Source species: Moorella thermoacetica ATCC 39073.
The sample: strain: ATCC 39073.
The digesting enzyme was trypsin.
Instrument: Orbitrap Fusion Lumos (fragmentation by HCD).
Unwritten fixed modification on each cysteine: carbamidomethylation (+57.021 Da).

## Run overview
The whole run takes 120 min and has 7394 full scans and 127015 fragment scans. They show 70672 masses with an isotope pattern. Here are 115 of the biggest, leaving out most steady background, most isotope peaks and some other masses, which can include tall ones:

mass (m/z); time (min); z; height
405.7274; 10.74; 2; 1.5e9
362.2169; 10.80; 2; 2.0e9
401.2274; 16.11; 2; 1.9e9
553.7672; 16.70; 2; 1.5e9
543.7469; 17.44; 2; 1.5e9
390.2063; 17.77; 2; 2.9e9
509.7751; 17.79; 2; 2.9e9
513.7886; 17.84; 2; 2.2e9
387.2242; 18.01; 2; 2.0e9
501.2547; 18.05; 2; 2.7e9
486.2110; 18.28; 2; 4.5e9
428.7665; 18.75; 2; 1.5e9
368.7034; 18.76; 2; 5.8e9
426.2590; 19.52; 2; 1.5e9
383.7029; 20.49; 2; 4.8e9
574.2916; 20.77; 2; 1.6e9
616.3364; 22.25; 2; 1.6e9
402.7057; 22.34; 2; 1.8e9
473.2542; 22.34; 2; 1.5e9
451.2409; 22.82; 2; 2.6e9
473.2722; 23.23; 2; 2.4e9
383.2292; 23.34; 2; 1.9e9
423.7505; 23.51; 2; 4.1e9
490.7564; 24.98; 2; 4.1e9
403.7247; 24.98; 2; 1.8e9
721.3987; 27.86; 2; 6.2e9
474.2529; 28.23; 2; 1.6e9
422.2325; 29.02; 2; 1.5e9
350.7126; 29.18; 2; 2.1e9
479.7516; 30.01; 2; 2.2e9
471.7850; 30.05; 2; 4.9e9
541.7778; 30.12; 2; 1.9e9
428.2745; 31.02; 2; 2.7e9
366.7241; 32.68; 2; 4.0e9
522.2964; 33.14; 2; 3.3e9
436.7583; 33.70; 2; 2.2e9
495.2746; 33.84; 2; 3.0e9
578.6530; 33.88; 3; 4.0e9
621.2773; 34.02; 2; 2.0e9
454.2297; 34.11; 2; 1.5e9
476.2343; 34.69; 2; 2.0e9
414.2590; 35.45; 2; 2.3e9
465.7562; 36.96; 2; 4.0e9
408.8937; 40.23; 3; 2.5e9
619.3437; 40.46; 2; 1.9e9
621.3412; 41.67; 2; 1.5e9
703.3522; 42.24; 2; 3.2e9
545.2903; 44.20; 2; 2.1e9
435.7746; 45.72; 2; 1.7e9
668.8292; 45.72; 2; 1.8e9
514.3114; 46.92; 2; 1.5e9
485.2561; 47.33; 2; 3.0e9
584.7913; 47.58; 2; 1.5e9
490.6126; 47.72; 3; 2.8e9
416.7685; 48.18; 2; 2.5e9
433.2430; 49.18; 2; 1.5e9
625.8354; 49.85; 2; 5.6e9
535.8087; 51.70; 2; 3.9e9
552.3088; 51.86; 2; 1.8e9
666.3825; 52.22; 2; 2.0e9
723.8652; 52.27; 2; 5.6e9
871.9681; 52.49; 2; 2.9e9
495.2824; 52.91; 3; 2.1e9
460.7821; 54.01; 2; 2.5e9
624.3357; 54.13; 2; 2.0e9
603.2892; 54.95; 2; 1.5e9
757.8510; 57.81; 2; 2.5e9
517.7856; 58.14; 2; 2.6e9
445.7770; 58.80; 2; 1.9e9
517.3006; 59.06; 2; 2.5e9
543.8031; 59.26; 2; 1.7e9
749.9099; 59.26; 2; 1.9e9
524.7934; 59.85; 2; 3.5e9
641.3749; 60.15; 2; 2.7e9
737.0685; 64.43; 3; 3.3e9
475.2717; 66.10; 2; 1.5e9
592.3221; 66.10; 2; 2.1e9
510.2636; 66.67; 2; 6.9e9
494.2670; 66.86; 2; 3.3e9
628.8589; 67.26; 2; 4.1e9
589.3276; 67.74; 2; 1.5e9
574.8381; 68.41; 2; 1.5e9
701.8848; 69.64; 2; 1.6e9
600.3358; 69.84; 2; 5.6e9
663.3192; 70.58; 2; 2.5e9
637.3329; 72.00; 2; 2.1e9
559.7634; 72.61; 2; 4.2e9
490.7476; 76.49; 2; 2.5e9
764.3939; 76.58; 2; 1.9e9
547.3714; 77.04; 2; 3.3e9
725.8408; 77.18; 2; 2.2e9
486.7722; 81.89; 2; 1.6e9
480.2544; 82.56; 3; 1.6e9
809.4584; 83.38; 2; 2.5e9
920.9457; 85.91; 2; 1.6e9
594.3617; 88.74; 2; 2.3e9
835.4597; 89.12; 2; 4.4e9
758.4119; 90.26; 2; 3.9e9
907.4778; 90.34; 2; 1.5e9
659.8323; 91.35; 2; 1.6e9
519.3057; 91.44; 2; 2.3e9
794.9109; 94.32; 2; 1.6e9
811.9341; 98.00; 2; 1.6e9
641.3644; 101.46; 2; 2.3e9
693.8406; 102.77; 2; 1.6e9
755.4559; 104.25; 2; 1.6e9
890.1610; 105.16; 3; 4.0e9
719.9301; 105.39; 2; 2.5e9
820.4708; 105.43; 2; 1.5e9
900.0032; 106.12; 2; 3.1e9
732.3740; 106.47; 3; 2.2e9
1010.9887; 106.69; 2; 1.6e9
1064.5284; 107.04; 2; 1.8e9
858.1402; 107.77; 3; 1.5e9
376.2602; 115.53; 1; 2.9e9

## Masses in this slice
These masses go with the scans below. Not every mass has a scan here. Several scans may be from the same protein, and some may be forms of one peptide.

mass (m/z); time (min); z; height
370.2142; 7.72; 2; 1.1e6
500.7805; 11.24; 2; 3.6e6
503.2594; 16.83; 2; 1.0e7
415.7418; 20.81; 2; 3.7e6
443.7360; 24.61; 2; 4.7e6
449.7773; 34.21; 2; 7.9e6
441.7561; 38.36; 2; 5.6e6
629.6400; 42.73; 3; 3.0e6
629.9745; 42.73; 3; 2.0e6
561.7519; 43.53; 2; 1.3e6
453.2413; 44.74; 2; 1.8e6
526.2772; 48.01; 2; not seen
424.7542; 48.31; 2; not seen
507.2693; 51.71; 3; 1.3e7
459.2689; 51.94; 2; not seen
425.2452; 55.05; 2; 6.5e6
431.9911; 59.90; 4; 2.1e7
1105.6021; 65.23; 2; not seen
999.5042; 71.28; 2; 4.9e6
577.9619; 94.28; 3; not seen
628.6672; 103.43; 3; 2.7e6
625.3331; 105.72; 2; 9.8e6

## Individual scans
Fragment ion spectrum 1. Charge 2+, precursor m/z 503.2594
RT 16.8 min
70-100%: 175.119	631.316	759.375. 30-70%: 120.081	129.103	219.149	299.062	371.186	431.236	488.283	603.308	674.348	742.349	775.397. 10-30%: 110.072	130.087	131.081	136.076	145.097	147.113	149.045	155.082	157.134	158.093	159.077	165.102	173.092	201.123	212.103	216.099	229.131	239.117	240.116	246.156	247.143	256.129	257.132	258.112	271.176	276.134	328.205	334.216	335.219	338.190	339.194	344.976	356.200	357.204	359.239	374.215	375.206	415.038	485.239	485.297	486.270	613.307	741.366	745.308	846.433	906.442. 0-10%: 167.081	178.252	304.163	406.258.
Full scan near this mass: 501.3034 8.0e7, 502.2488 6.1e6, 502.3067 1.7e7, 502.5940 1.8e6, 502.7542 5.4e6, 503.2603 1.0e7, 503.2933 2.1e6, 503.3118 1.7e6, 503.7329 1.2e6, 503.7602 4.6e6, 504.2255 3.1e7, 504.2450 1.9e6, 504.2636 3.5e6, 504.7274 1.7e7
Sequence: VFQEAGGAAR (confident, 99%)
Fragment matches: 175.12 (y1); 246.16 (y2); 374.22 (y4); 431.24 (y5); 631.32 (y7); 759.38 (y8); 906.44 (y9); 247.14 (b2); 375.21 (b3); 158.09 (y1-NH3); 613.31 (y7-H2O); 741.37 (y8-H2O); 371.19 (y8-H2O(2+)); 229.13 (b2-H2O); 742.35 (b8-H2O); 219.15 (a2); 276.13 (int FQ); 120.08 (imm(F))

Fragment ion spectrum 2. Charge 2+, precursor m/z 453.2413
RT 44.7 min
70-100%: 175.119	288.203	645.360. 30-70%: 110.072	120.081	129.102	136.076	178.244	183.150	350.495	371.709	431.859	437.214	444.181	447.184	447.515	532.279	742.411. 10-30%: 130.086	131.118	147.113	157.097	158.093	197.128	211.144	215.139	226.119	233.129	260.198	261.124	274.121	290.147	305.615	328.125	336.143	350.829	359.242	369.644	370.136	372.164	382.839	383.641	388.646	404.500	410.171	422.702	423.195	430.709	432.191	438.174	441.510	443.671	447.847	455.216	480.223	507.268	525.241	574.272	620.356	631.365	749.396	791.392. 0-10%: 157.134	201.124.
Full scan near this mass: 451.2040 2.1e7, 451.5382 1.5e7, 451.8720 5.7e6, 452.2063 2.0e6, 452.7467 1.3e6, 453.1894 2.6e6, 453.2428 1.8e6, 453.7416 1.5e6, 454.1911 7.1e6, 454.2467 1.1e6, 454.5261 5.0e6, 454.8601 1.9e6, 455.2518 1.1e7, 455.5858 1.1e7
Sequence: YPLEDIR (likely, 75%)
Fragment matches: 175.12 (y1); 288.20 (y2); 532.28 (y4); 645.36 (y5); 742.41 (y6); 371.71 (y6(2+)); 261.12 (b2); 158.09 (y1-NH3); 233.13 (a2); 455.22 (int PLED); 136.08 (imm(Y))

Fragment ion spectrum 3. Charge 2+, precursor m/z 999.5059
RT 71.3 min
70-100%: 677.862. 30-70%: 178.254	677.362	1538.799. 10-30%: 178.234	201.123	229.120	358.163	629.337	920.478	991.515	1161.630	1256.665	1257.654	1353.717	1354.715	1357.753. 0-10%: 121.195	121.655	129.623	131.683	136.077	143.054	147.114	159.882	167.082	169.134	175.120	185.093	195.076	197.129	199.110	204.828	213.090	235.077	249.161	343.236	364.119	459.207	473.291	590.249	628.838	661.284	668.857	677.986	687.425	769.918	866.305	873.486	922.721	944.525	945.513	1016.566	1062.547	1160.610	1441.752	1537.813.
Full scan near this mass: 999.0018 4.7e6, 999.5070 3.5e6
Sequence: DLETPSPPGSAAGETINAIR via the M+2 peak (confident, 99%)
Fragment matches: 175.12 (y1); 473.29 (y4); 687.43 (y6); 873.49 (y8); 944.53 (y9); 1256.67 (y13); 628.84 (y13(2+)); 1353.72 (y14); 677.36 (y14(2+)); 1537.81 (y16); 229.12 (b2); 358.16 (b3); 459.21 (b4); 668.86 (y14-NH3(2+)); 201.12 (a2); 629.34 (y13(2+) 13C); 677.86 (y14(2+) 13C); 1354.72 (y14 13C)

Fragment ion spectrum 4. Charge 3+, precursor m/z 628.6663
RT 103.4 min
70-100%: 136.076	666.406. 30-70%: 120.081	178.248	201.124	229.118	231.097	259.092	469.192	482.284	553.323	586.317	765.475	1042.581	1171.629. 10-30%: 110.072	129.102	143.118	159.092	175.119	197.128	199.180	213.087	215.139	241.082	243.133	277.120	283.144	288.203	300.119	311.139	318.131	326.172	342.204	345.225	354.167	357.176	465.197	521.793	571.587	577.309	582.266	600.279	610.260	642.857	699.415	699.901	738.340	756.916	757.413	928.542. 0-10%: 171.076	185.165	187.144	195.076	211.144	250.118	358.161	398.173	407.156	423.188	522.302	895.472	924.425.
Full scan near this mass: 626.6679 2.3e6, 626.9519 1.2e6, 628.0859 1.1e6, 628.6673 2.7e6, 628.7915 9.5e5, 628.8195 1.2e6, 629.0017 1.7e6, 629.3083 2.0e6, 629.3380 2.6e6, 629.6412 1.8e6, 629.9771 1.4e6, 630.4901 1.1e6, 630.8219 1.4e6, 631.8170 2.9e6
Sequence: EEIDLLENYVLAHGIR (confident, 99%)
Fragment matches: 175.12 (y1); 288.20 (y2); 345.23 (y3); 482.28 (y4); 553.32 (y5); 666.41 (y6); 765.48 (y7); 928.54 (y8); 1042.58 (y9); 521.79 (y9(2+)); 1171.63 (y10); 586.32 (y10(2+)); 642.86 (y11(2+)); 756.92 (y13(2+)); 259.09 (b2); 577.31 (y10-H2O(2+)); 241.08 (b2-H2O); 354.17 (b3-H2O); 469.19 (b4-H2O); 231.10 (a2); 201.12 (int ID-CO); 215.14 (int EI-CO); 229.12 (int ID); 243.13 (int EI); 342.20 (int IDL); 357.18 (int LEN); 358.16 (int EID); 407.16 (int ENY); 110.07 (imm(H)); 136.08 (imm(Y)); 757.41 (y13(2+) 13C)

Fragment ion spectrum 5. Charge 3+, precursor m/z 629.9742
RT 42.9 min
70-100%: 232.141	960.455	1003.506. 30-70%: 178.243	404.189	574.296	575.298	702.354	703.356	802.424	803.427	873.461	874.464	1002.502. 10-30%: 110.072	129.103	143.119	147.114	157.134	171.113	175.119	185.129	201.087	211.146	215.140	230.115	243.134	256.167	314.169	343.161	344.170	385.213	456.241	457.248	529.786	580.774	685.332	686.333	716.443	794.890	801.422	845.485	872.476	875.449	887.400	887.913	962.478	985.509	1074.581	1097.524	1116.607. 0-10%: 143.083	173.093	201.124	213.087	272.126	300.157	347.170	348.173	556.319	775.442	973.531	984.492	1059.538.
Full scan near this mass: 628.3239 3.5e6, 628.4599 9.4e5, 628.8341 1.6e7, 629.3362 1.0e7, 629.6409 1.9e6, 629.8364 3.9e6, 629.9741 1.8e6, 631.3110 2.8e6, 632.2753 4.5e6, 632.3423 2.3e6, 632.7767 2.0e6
Sequence: LGETELFHPTGETYHR via the M+1 peak (likely, 65%)
Fragment matches: 175.12 (y1); 960.46 (y8); 1097.52 (y9); 887.40 (y15(2+)); 171.11 (b2); 300.16 (b3); 344.17 (y5-H2O(2+)); 143.12 (a2); 110.07 (imm(H))

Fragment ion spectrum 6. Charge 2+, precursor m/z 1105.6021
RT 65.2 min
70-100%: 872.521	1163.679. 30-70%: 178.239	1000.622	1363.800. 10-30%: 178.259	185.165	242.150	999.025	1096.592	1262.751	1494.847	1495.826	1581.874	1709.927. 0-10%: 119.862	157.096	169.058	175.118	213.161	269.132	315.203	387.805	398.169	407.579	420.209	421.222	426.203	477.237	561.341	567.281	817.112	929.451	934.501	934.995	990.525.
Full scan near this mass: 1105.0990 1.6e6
Sequence: no confident match

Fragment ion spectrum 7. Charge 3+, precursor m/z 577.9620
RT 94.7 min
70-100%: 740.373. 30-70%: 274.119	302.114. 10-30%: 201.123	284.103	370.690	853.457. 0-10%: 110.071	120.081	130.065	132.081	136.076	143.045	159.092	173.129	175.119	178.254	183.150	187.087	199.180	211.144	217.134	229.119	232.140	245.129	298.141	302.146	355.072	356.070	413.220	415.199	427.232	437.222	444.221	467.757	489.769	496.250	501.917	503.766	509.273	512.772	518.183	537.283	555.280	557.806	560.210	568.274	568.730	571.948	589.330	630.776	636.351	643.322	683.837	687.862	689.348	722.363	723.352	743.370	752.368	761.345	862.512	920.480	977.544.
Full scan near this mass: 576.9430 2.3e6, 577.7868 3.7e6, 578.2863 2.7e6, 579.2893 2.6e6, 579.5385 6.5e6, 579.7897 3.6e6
Sequence: DLEPYHDLIVNTFR (probable, 90%)
Fragment matches: 175.12 (y1); 537.28 (y4); 636.35 (y5); 862.51 (y7); 977.54 (y8); 557.81 (y9(2+)); 687.86 (y11(2+)); 229.12 (b2); 743.37 (y12-H2O(2+)); 201.12 (a2); 110.07 (imm(H)); 120.08 (imm(F)); 136.08 (imm(Y))
Apparently also in the isolation window: DWLPFGYTR [z=2] - 302.11 (b2); 415.20 (b3); 496.25 (y4); 643.32 (y5); 740.37 (y6); 853.46 (y7)

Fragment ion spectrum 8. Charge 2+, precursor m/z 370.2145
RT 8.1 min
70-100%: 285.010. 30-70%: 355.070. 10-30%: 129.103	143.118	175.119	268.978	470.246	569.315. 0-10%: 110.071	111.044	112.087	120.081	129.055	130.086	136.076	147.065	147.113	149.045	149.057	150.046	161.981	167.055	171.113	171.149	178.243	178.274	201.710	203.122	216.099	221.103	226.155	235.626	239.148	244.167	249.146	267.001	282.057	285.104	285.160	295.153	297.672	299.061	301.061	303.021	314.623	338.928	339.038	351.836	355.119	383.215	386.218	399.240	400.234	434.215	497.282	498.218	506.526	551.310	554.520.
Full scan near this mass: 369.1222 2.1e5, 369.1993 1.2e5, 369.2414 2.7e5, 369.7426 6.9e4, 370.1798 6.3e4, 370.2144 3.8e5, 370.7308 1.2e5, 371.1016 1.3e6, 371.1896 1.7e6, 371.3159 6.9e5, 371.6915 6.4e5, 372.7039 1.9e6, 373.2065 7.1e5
Sequence: AVVSAHR (likely, 75%)
Fragment matches: 175.12 (y1); 383.22 (y3); 470.25 (y4); 235.63 (y4(2+)); 569.32 (y5); 285.16 (y5(2+)); 171.11 (b2); 295.15 (y2-NH3); 551.31 (y5-H2O); 143.12 (a2); 110.07 (imm(H)); 112.09 (imm(R-NH3))

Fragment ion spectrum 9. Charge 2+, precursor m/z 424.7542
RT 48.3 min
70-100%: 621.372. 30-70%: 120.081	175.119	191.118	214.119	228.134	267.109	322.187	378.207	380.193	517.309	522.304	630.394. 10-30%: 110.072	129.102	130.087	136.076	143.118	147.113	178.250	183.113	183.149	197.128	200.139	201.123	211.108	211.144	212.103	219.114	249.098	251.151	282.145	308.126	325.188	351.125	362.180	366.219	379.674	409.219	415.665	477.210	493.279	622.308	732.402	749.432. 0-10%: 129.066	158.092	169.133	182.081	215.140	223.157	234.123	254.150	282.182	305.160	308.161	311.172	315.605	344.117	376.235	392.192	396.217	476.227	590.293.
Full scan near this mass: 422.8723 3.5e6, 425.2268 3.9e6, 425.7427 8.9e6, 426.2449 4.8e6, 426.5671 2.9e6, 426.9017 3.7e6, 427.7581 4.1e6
Sequence: VQVLSFR (confident, 99%)
Fragment matches: 175.12 (y1); 322.19 (y2); 409.22 (y3); 522.30 (y4); 621.37 (y5); 749.43 (y6); 228.13 (b2); 158.09 (y1-NH3); 305.16 (y2-NH3); 392.19 (y3-NH3); 732.40 (y6-NH3); 211.11 (b2-NH3); 200.14 (a2); 120.08 (imm(F))

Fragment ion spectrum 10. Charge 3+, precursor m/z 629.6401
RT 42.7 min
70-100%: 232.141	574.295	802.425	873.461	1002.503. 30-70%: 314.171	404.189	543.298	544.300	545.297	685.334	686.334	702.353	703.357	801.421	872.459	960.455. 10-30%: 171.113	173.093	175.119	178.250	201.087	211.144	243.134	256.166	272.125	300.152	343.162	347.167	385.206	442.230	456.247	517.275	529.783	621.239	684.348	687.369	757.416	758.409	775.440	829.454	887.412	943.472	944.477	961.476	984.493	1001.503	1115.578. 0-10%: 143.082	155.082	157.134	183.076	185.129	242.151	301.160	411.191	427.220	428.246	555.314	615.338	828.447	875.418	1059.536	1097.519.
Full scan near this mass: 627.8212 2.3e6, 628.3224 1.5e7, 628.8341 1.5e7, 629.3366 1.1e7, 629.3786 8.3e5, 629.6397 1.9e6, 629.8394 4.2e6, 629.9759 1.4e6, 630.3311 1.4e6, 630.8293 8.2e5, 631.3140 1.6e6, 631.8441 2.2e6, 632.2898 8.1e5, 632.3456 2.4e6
Sequence: LGETELFHPTGETYHR (probable, 90%)
Fragment matches: 175.12 (y1); 960.46 (y8); 1097.52 (y9); 887.41 (y15(2+)); 171.11 (b2); 300.15 (b3)

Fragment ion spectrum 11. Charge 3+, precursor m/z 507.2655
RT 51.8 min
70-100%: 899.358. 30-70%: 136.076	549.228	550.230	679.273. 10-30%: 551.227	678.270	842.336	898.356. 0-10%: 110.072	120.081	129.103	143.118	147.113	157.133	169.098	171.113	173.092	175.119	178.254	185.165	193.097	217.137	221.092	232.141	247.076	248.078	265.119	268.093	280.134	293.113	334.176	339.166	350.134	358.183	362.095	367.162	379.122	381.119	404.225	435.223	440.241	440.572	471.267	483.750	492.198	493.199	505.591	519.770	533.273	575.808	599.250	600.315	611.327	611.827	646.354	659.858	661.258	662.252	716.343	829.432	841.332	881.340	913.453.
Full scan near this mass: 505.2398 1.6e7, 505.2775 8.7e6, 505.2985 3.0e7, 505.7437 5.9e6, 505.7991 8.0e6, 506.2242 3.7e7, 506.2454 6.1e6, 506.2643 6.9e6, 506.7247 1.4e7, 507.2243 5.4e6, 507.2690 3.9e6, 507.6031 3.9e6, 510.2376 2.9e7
Sequence: EAPALAHLEAHFGR via the M+1 peak (likely, 75%)
Fragment matches: 175.12 (y1); 232.14 (y2); 716.34 (y6); 829.43 (y7); 483.75 (y8(2+)); 575.81 (y10(2+)); 611.33 (y11(2+)); 659.86 (y12(2+)); 440.24 (y12(3+)); 173.09 (a2); 110.07 (imm(H)); 120.08 (imm(F)); 440.57 (y12(3+) 13C); 611.83 (y11(2+) 13C)

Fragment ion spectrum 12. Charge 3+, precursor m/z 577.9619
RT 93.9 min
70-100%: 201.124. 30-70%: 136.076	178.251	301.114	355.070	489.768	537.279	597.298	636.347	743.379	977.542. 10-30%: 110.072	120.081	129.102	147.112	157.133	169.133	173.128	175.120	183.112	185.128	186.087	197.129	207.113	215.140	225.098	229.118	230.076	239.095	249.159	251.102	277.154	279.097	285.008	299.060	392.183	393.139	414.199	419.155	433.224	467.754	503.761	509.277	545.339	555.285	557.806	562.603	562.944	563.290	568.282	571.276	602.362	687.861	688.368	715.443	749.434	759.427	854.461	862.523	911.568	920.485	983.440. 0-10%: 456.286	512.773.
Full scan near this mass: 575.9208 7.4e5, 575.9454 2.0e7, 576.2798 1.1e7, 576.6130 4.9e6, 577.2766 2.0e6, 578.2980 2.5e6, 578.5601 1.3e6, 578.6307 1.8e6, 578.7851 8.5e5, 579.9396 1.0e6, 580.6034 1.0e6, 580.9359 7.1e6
The same precursor as scan 7. Recurring here: scan 7's b2, y1, y4, y5, y7, y8, y9(2+) and y11(2+).
Sequence: DLEPYHDLIVNTFR (confident, 99%)
Fragment matches: 175.12 (y1); 537.28 (y4); 636.35 (y5); 749.43 (y6); 862.52 (y7); 977.54 (y8); 557.81 (y9(2+)); 687.86 (y11(2+)); 229.12 (b2); 983.44 (b8); 743.38 (y12-H2O(2+)); 201.12 (a2); 110.07 (imm(H)); 120.08 (imm(F)); 136.08 (imm(Y)); 688.37 (y11(2+) 13C)

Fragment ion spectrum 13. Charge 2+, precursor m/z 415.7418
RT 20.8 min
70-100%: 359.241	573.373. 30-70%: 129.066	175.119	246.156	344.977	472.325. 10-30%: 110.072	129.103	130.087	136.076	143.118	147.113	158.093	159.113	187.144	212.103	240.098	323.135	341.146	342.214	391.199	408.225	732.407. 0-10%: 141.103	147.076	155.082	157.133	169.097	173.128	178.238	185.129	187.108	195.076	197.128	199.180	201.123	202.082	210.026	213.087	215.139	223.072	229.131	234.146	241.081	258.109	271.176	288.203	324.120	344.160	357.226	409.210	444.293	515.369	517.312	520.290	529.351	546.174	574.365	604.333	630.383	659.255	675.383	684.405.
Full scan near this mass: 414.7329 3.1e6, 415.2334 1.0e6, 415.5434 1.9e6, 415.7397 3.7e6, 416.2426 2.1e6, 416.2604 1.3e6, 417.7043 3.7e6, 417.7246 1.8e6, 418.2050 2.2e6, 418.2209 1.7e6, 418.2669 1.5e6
Sequence: EQTILAR (probable, 95%)
Fragment matches: 175.12 (y1); 246.16 (y2); 359.24 (y3); 472.33 (y4); 573.37 (y5); 258.11 (b2); 158.09 (y1-NH3); 229.13 (y2-NH3); 342.21 (y3-NH3); 684.41 (y6-NH3); 240.10 (b2-H2O); 241.08 (b2-NH3); 341.15 (b3-H2O); 157.13 (int LA-CO); 185.13 (int LA); 187.14 (int TI-CO); 197.13 (int TI-H2O); 215.14 (int TI)

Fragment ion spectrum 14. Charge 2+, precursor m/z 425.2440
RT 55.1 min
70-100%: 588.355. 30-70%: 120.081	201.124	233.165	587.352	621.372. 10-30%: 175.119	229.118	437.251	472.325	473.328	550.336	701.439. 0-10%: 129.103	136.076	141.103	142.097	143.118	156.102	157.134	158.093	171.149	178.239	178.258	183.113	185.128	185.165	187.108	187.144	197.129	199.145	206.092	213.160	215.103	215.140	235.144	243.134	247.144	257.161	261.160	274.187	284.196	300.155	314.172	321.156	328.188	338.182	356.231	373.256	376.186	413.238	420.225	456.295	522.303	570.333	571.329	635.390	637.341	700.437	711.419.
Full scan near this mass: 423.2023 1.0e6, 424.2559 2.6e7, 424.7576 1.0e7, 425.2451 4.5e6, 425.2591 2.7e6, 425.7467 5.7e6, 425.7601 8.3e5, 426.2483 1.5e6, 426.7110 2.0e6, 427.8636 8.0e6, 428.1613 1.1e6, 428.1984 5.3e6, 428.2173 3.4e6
Sequence: DLALVYR (confident, 99%)
Fragment matches: 175.12 (y1); 338.18 (y2); 437.25 (y3); 550.34 (y4); 621.37 (y5); 229.12 (b2); 300.16 (b3); 413.24 (b4); 158.09 (y1-NH3); 321.16 (y2-NH3); 420.23 (y3-NH3); 201.12 (a2); 284.20 (int ALV); 136.08 (imm(Y))

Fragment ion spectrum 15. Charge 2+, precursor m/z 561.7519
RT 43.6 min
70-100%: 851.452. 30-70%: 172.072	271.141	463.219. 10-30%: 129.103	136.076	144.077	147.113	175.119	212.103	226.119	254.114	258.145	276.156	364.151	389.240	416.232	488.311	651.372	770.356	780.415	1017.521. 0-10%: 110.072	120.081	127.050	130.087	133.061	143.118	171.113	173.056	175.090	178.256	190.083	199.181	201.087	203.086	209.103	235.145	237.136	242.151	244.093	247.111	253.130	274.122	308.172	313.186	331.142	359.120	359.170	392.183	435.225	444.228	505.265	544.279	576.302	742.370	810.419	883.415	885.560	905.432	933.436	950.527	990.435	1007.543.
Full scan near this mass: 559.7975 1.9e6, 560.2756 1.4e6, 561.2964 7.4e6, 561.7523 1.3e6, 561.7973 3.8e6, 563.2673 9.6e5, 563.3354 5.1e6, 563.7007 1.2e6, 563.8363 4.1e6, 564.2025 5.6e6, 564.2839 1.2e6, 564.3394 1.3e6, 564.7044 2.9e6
Sequence: DSRPWQYGN (possible, 55%)
Fragment matches: 133.06 (y1); 190.08 (y2); 359.17 (b3); 770.36 (b6); 933.44 (b7); 990.44 (b8); 172.07 (y2-H2O); 173.06 (y2-NH3); 742.37 (a6); 905.43 (a7); 136.08 (imm(Y))

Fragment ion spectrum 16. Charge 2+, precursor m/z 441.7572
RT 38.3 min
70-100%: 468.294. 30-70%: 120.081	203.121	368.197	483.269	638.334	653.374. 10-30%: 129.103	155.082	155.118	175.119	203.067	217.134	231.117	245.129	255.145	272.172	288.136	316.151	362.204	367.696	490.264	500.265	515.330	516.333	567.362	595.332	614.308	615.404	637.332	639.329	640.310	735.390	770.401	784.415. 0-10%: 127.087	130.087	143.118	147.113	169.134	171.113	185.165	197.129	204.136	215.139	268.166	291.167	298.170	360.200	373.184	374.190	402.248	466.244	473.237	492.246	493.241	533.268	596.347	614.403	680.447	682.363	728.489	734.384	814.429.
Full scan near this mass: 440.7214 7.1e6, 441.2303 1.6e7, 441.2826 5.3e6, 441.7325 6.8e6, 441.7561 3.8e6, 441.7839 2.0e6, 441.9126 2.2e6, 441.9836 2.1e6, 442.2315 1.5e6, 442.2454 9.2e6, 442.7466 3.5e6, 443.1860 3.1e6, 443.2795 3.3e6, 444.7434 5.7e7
Sequence: SDLVPVPR (confident, 99%)
Fragment matches: 175.12 (y1); 272.17 (y2); 468.29 (y4); 567.36 (y5); 680.45 (y6); 203.07 (b2); 316.15 (b3); 255.15 (y2-NH3)
Apparently also in the isolation window: FPFQASGK [z=2] - 147.11 (y1); 204.14 (y2); 245.13 (b2); 291.17 (y3); 362.20 (y4); 490.26 (y5); 637.33 (y6); 734.38 (y7)

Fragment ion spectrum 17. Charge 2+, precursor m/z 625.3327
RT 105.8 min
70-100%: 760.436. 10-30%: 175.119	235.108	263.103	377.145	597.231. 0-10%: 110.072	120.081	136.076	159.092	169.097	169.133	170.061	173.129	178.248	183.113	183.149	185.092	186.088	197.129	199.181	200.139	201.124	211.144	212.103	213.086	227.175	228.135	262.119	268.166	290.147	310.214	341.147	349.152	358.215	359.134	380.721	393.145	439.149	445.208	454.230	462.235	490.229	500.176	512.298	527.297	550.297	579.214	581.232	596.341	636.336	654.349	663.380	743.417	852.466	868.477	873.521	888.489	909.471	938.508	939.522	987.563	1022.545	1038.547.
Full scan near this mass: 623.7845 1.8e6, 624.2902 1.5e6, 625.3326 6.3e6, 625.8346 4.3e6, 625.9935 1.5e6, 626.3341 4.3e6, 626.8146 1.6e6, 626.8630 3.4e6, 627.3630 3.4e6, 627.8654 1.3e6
Sequence: DFNIPLFIDR (confident, 99%)
Fragment matches: 175.12 (y1); 290.15 (y2); 550.30 (y4); 663.38 (y5); 760.44 (y6); 380.72 (y6(2+)); 873.52 (y7); 987.56 (y8); 263.10 (b2); 377.15 (b3); 490.23 (b4); 359.13 (b3-H2O); 235.11 (a2); 349.15 (a3); 462.24 (a4); 183.15 (int IP-CO); 200.14 (int NI-CO); 211.14 (int IP); 228.14 (int NI); 262.12 (int FN); 358.22 (int PLF); 120.08 (imm(F))

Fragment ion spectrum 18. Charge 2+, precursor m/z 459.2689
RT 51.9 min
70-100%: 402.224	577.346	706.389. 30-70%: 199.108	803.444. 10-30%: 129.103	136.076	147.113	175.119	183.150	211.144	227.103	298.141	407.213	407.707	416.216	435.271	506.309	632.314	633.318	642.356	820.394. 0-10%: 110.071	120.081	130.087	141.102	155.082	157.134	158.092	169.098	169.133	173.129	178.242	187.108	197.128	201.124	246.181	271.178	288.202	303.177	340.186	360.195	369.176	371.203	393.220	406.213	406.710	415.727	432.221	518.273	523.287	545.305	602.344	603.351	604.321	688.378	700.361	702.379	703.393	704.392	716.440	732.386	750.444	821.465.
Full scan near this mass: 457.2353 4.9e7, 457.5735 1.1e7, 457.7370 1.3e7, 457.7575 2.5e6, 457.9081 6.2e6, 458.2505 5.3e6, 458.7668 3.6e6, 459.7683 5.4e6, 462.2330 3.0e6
Sequence: LPEAAFIR via the M+1 peak (confident, 99%)
Fragment matches: 175.12 (y1); 288.20 (y2); 435.27 (y3); 506.31 (y4); 577.35 (y5); 706.39 (y6); 803.44 (y7); 402.22 (y7(2+)); 211.14 (b2); 340.19 (b3); 158.09 (y1-NH3); 271.18 (y2-NH3); 688.38 (y6-H2O); 183.15 (a2); 199.11 (int PE-CO); 227.10 (int PE); 298.14 (int PEA); 369.18 (int PEAA); 120.08 (imm(F))

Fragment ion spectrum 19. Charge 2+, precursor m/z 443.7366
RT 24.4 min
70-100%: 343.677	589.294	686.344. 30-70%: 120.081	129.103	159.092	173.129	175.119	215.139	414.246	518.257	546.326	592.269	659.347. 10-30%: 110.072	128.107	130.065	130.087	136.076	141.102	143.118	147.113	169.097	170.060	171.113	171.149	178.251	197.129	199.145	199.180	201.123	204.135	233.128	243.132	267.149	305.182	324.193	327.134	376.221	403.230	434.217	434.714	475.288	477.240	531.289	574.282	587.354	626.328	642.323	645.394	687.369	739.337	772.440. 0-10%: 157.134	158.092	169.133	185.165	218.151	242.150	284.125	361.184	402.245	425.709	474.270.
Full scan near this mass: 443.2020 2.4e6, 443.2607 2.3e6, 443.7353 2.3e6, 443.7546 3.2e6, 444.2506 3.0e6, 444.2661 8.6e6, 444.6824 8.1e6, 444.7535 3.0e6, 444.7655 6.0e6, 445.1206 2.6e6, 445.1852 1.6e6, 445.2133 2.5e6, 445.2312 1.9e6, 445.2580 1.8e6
Sequence: VTPADLDR (confident, 99%)
Fragment matches: 175.12 (y1); 403.23 (y3); 518.26 (y4); 589.29 (y5); 686.34 (y6); 343.68 (y6(2+)); 201.12 (b2); 158.09 (y1-NH3); 173.13 (a2); 284.13 (int PAD)
Apparently also in the isolation window: ELVAVATGK [z=2] - 147.11 (y1); 204.14 (y2); 243.13 (b2); 305.18 (y3); 376.22 (y4); 475.29 (y5); 546.33 (y6); 645.39 (y7)

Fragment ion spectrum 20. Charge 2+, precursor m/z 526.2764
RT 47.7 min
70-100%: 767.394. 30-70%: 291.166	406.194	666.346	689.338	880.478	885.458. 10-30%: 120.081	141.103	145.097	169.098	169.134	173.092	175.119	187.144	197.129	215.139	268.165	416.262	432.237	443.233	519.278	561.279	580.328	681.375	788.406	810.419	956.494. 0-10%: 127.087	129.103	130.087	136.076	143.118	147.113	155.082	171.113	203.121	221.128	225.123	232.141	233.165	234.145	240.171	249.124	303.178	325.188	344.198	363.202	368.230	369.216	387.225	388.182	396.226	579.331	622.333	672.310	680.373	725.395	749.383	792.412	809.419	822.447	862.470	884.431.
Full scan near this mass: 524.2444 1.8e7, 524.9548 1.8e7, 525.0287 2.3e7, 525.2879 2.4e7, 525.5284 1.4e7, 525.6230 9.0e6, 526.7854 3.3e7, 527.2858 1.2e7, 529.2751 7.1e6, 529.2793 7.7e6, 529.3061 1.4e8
Sequence: ELETYLAGR (probable, 90%)
Fragment matches: 175.12 (y1); 232.14 (y2); 303.18 (y3); 416.26 (y4); 579.33 (y5); 680.37 (y6); 809.42 (y7); 225.12 (b2-H2O); 215.14 (a2); 136.08 (imm(Y))
Apparently also in the isolation window: ATITFIDGSK [z=2] - 147.11 (y1); 173.09 (b2); 234.15 (y2); 291.17 (y3); 387.23 (b4); 406.19 (y4); 519.28 (y5); 666.35 (y6); 767.39 (y7); 880.48 (y8)

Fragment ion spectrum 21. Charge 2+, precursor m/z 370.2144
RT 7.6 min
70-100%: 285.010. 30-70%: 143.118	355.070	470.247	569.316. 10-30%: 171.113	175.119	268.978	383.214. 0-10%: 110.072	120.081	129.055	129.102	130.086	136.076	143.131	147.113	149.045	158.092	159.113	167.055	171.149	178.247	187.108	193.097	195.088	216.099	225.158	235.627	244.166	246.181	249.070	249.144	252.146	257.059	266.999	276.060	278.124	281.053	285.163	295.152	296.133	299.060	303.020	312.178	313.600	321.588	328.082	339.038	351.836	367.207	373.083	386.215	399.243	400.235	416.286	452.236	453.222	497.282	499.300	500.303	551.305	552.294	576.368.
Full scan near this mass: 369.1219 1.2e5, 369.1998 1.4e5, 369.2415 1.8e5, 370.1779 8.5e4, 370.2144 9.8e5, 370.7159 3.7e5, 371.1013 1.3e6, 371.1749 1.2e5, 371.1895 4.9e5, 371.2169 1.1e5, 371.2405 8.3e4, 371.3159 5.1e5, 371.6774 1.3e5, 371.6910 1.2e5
Sequence: AVVSAHR (confident, 99%)
Fragment matches: 175.12 (y1); 312.18 (y2); 383.21 (y3); 470.25 (y4); 235.63 (y4(2+)); 569.32 (y5); 285.16 (y5(2+)); 171.11 (b2); 158.09 (y1-NH3); 295.15 (y2-NH3); 452.24 (y4-H2O); 453.22 (y4-NH3); 551.31 (y5-H2O); 552.29 (y5-NH3); 143.12 (a2); 159.11 (int VS-CO); 187.11 (int VS); 278.12 (int SAH-H2O); 296.13 (int SAH); 110.07 (imm(H))

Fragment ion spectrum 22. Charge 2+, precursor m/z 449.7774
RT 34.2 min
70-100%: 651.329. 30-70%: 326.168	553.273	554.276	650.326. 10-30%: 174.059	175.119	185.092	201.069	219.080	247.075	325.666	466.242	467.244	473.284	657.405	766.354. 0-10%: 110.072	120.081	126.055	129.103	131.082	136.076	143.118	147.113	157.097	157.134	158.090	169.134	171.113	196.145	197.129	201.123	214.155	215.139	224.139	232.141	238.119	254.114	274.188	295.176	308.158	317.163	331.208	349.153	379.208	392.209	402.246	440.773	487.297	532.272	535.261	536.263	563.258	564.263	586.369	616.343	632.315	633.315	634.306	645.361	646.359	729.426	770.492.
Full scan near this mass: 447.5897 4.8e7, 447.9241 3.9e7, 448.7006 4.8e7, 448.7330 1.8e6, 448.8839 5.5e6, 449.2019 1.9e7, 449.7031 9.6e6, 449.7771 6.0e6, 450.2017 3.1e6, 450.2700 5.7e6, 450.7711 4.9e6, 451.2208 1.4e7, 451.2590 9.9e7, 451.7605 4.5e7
Sequence: QLALAAGVR (probable, 90%)
Fragment matches: 175.12 (y1); 274.19 (y2); 331.21 (y3); 402.25 (y4); 473.28 (y5); 586.37 (y6); 657.41 (y7); 770.49 (y8); 158.09 (y1-NH3); 224.14 (b2-H2O); 295.18 (b3-H2O); 214.16 (a2); 440.77 (prec-H2O(2+))
Apparently also in the isolation window: MDPSSFGR [z=2] - 232.14 (y2); 247.08 (b2); 379.21 (y3); 466.24 (y4); 553.27 (y5); 650.33 (y6)

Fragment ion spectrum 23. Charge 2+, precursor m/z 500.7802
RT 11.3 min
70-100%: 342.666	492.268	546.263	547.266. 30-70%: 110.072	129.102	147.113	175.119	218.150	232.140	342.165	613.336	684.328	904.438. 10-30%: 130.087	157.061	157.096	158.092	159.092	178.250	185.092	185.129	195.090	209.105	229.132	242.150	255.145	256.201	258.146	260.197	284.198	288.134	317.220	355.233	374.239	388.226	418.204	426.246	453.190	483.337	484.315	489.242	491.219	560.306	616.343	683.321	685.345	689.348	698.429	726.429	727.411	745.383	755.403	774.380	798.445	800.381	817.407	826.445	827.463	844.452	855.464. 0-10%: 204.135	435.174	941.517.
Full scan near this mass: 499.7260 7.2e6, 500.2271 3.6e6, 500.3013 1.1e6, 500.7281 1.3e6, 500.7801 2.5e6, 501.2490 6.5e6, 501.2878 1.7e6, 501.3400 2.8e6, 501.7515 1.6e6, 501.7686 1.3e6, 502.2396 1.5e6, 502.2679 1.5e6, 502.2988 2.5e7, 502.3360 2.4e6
Sequence: RVEVEAAAR (confident, 99%)
Fragment matches: 175.12 (y1); 388.23 (y4); 616.34 (y6); 745.38 (y7); 844.45 (y8); 613.34 (b5); 755.40 (b7); 826.45 (b8); 158.09 (y1-NH3); 229.13 (y2-NH3); 727.41 (a7); 798.45 (a8); 492.27 (prec-NH3(2+))
Apparently also in the isolation window: EWHGAGEGR [z=2] - 232.14 (y2); 418.20 (y4); 453.19 (b3); 489.24 (y5); 546.26 (y6); 683.32 (y7)

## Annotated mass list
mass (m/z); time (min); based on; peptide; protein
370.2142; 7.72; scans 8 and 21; AVVSAHR; addB
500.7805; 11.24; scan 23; RVEVEAAAR; addB
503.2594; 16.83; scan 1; VFQEAGGAAR; addB
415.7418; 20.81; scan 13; EQTILAR; addB
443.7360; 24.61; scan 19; VTPADLDR; addB
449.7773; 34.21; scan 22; QLALAAGVR; addB
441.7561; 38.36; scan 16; SDLVPVPR; addB
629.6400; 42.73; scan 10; LGETELFHPTGETYHR; addB
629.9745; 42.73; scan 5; LGETELFHPTGETYHR via the M+1 peak (uncertain); addB, if the peptide is right
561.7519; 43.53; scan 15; DSRPWQYGN (uncertain); addB, if the peptide is right
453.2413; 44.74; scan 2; YPLEDIR (uncertain); purF, if the peptide is right
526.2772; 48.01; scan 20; ELETYLAGR; addB
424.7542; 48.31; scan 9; VQVLSFR; addB
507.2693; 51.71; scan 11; EAPALAHLEAHFGR via the M+1 peak (uncertain); addB, if the peptide is right
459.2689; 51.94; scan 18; LPEAAFIR via the M+1 peak; addB
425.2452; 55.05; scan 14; DLALVYR; addB
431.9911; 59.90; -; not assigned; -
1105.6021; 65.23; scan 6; not assigned; -
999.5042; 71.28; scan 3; DLETPSPPGSAAGETINAIR via the M+2 peak; addB
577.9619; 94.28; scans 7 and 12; DLEPYHDLIVNTFR; addB
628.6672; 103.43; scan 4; EEIDLLENYVLAHGIR; addB
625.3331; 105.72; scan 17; DFNIPLFIDR; addB

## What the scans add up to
- Scans 1, 3, 4, 7, 9, 10, 12, 13, 14, 16, 17, 18, 19, 20, 21, 22 and 23: 16 peptides of ATP-dependent helicase/deoxyribonuclease subunit B (addB, Q2RL78). These scans cover residues 63-69, 75-84, 98-104, 135-142, 153-159, 163-178, 193-200, 245-260, 263-271, 322-330, 352-375, 410-433 and 450-469 of its 1151 residues. Scans 5, 8, 11 and 15 may belong here too.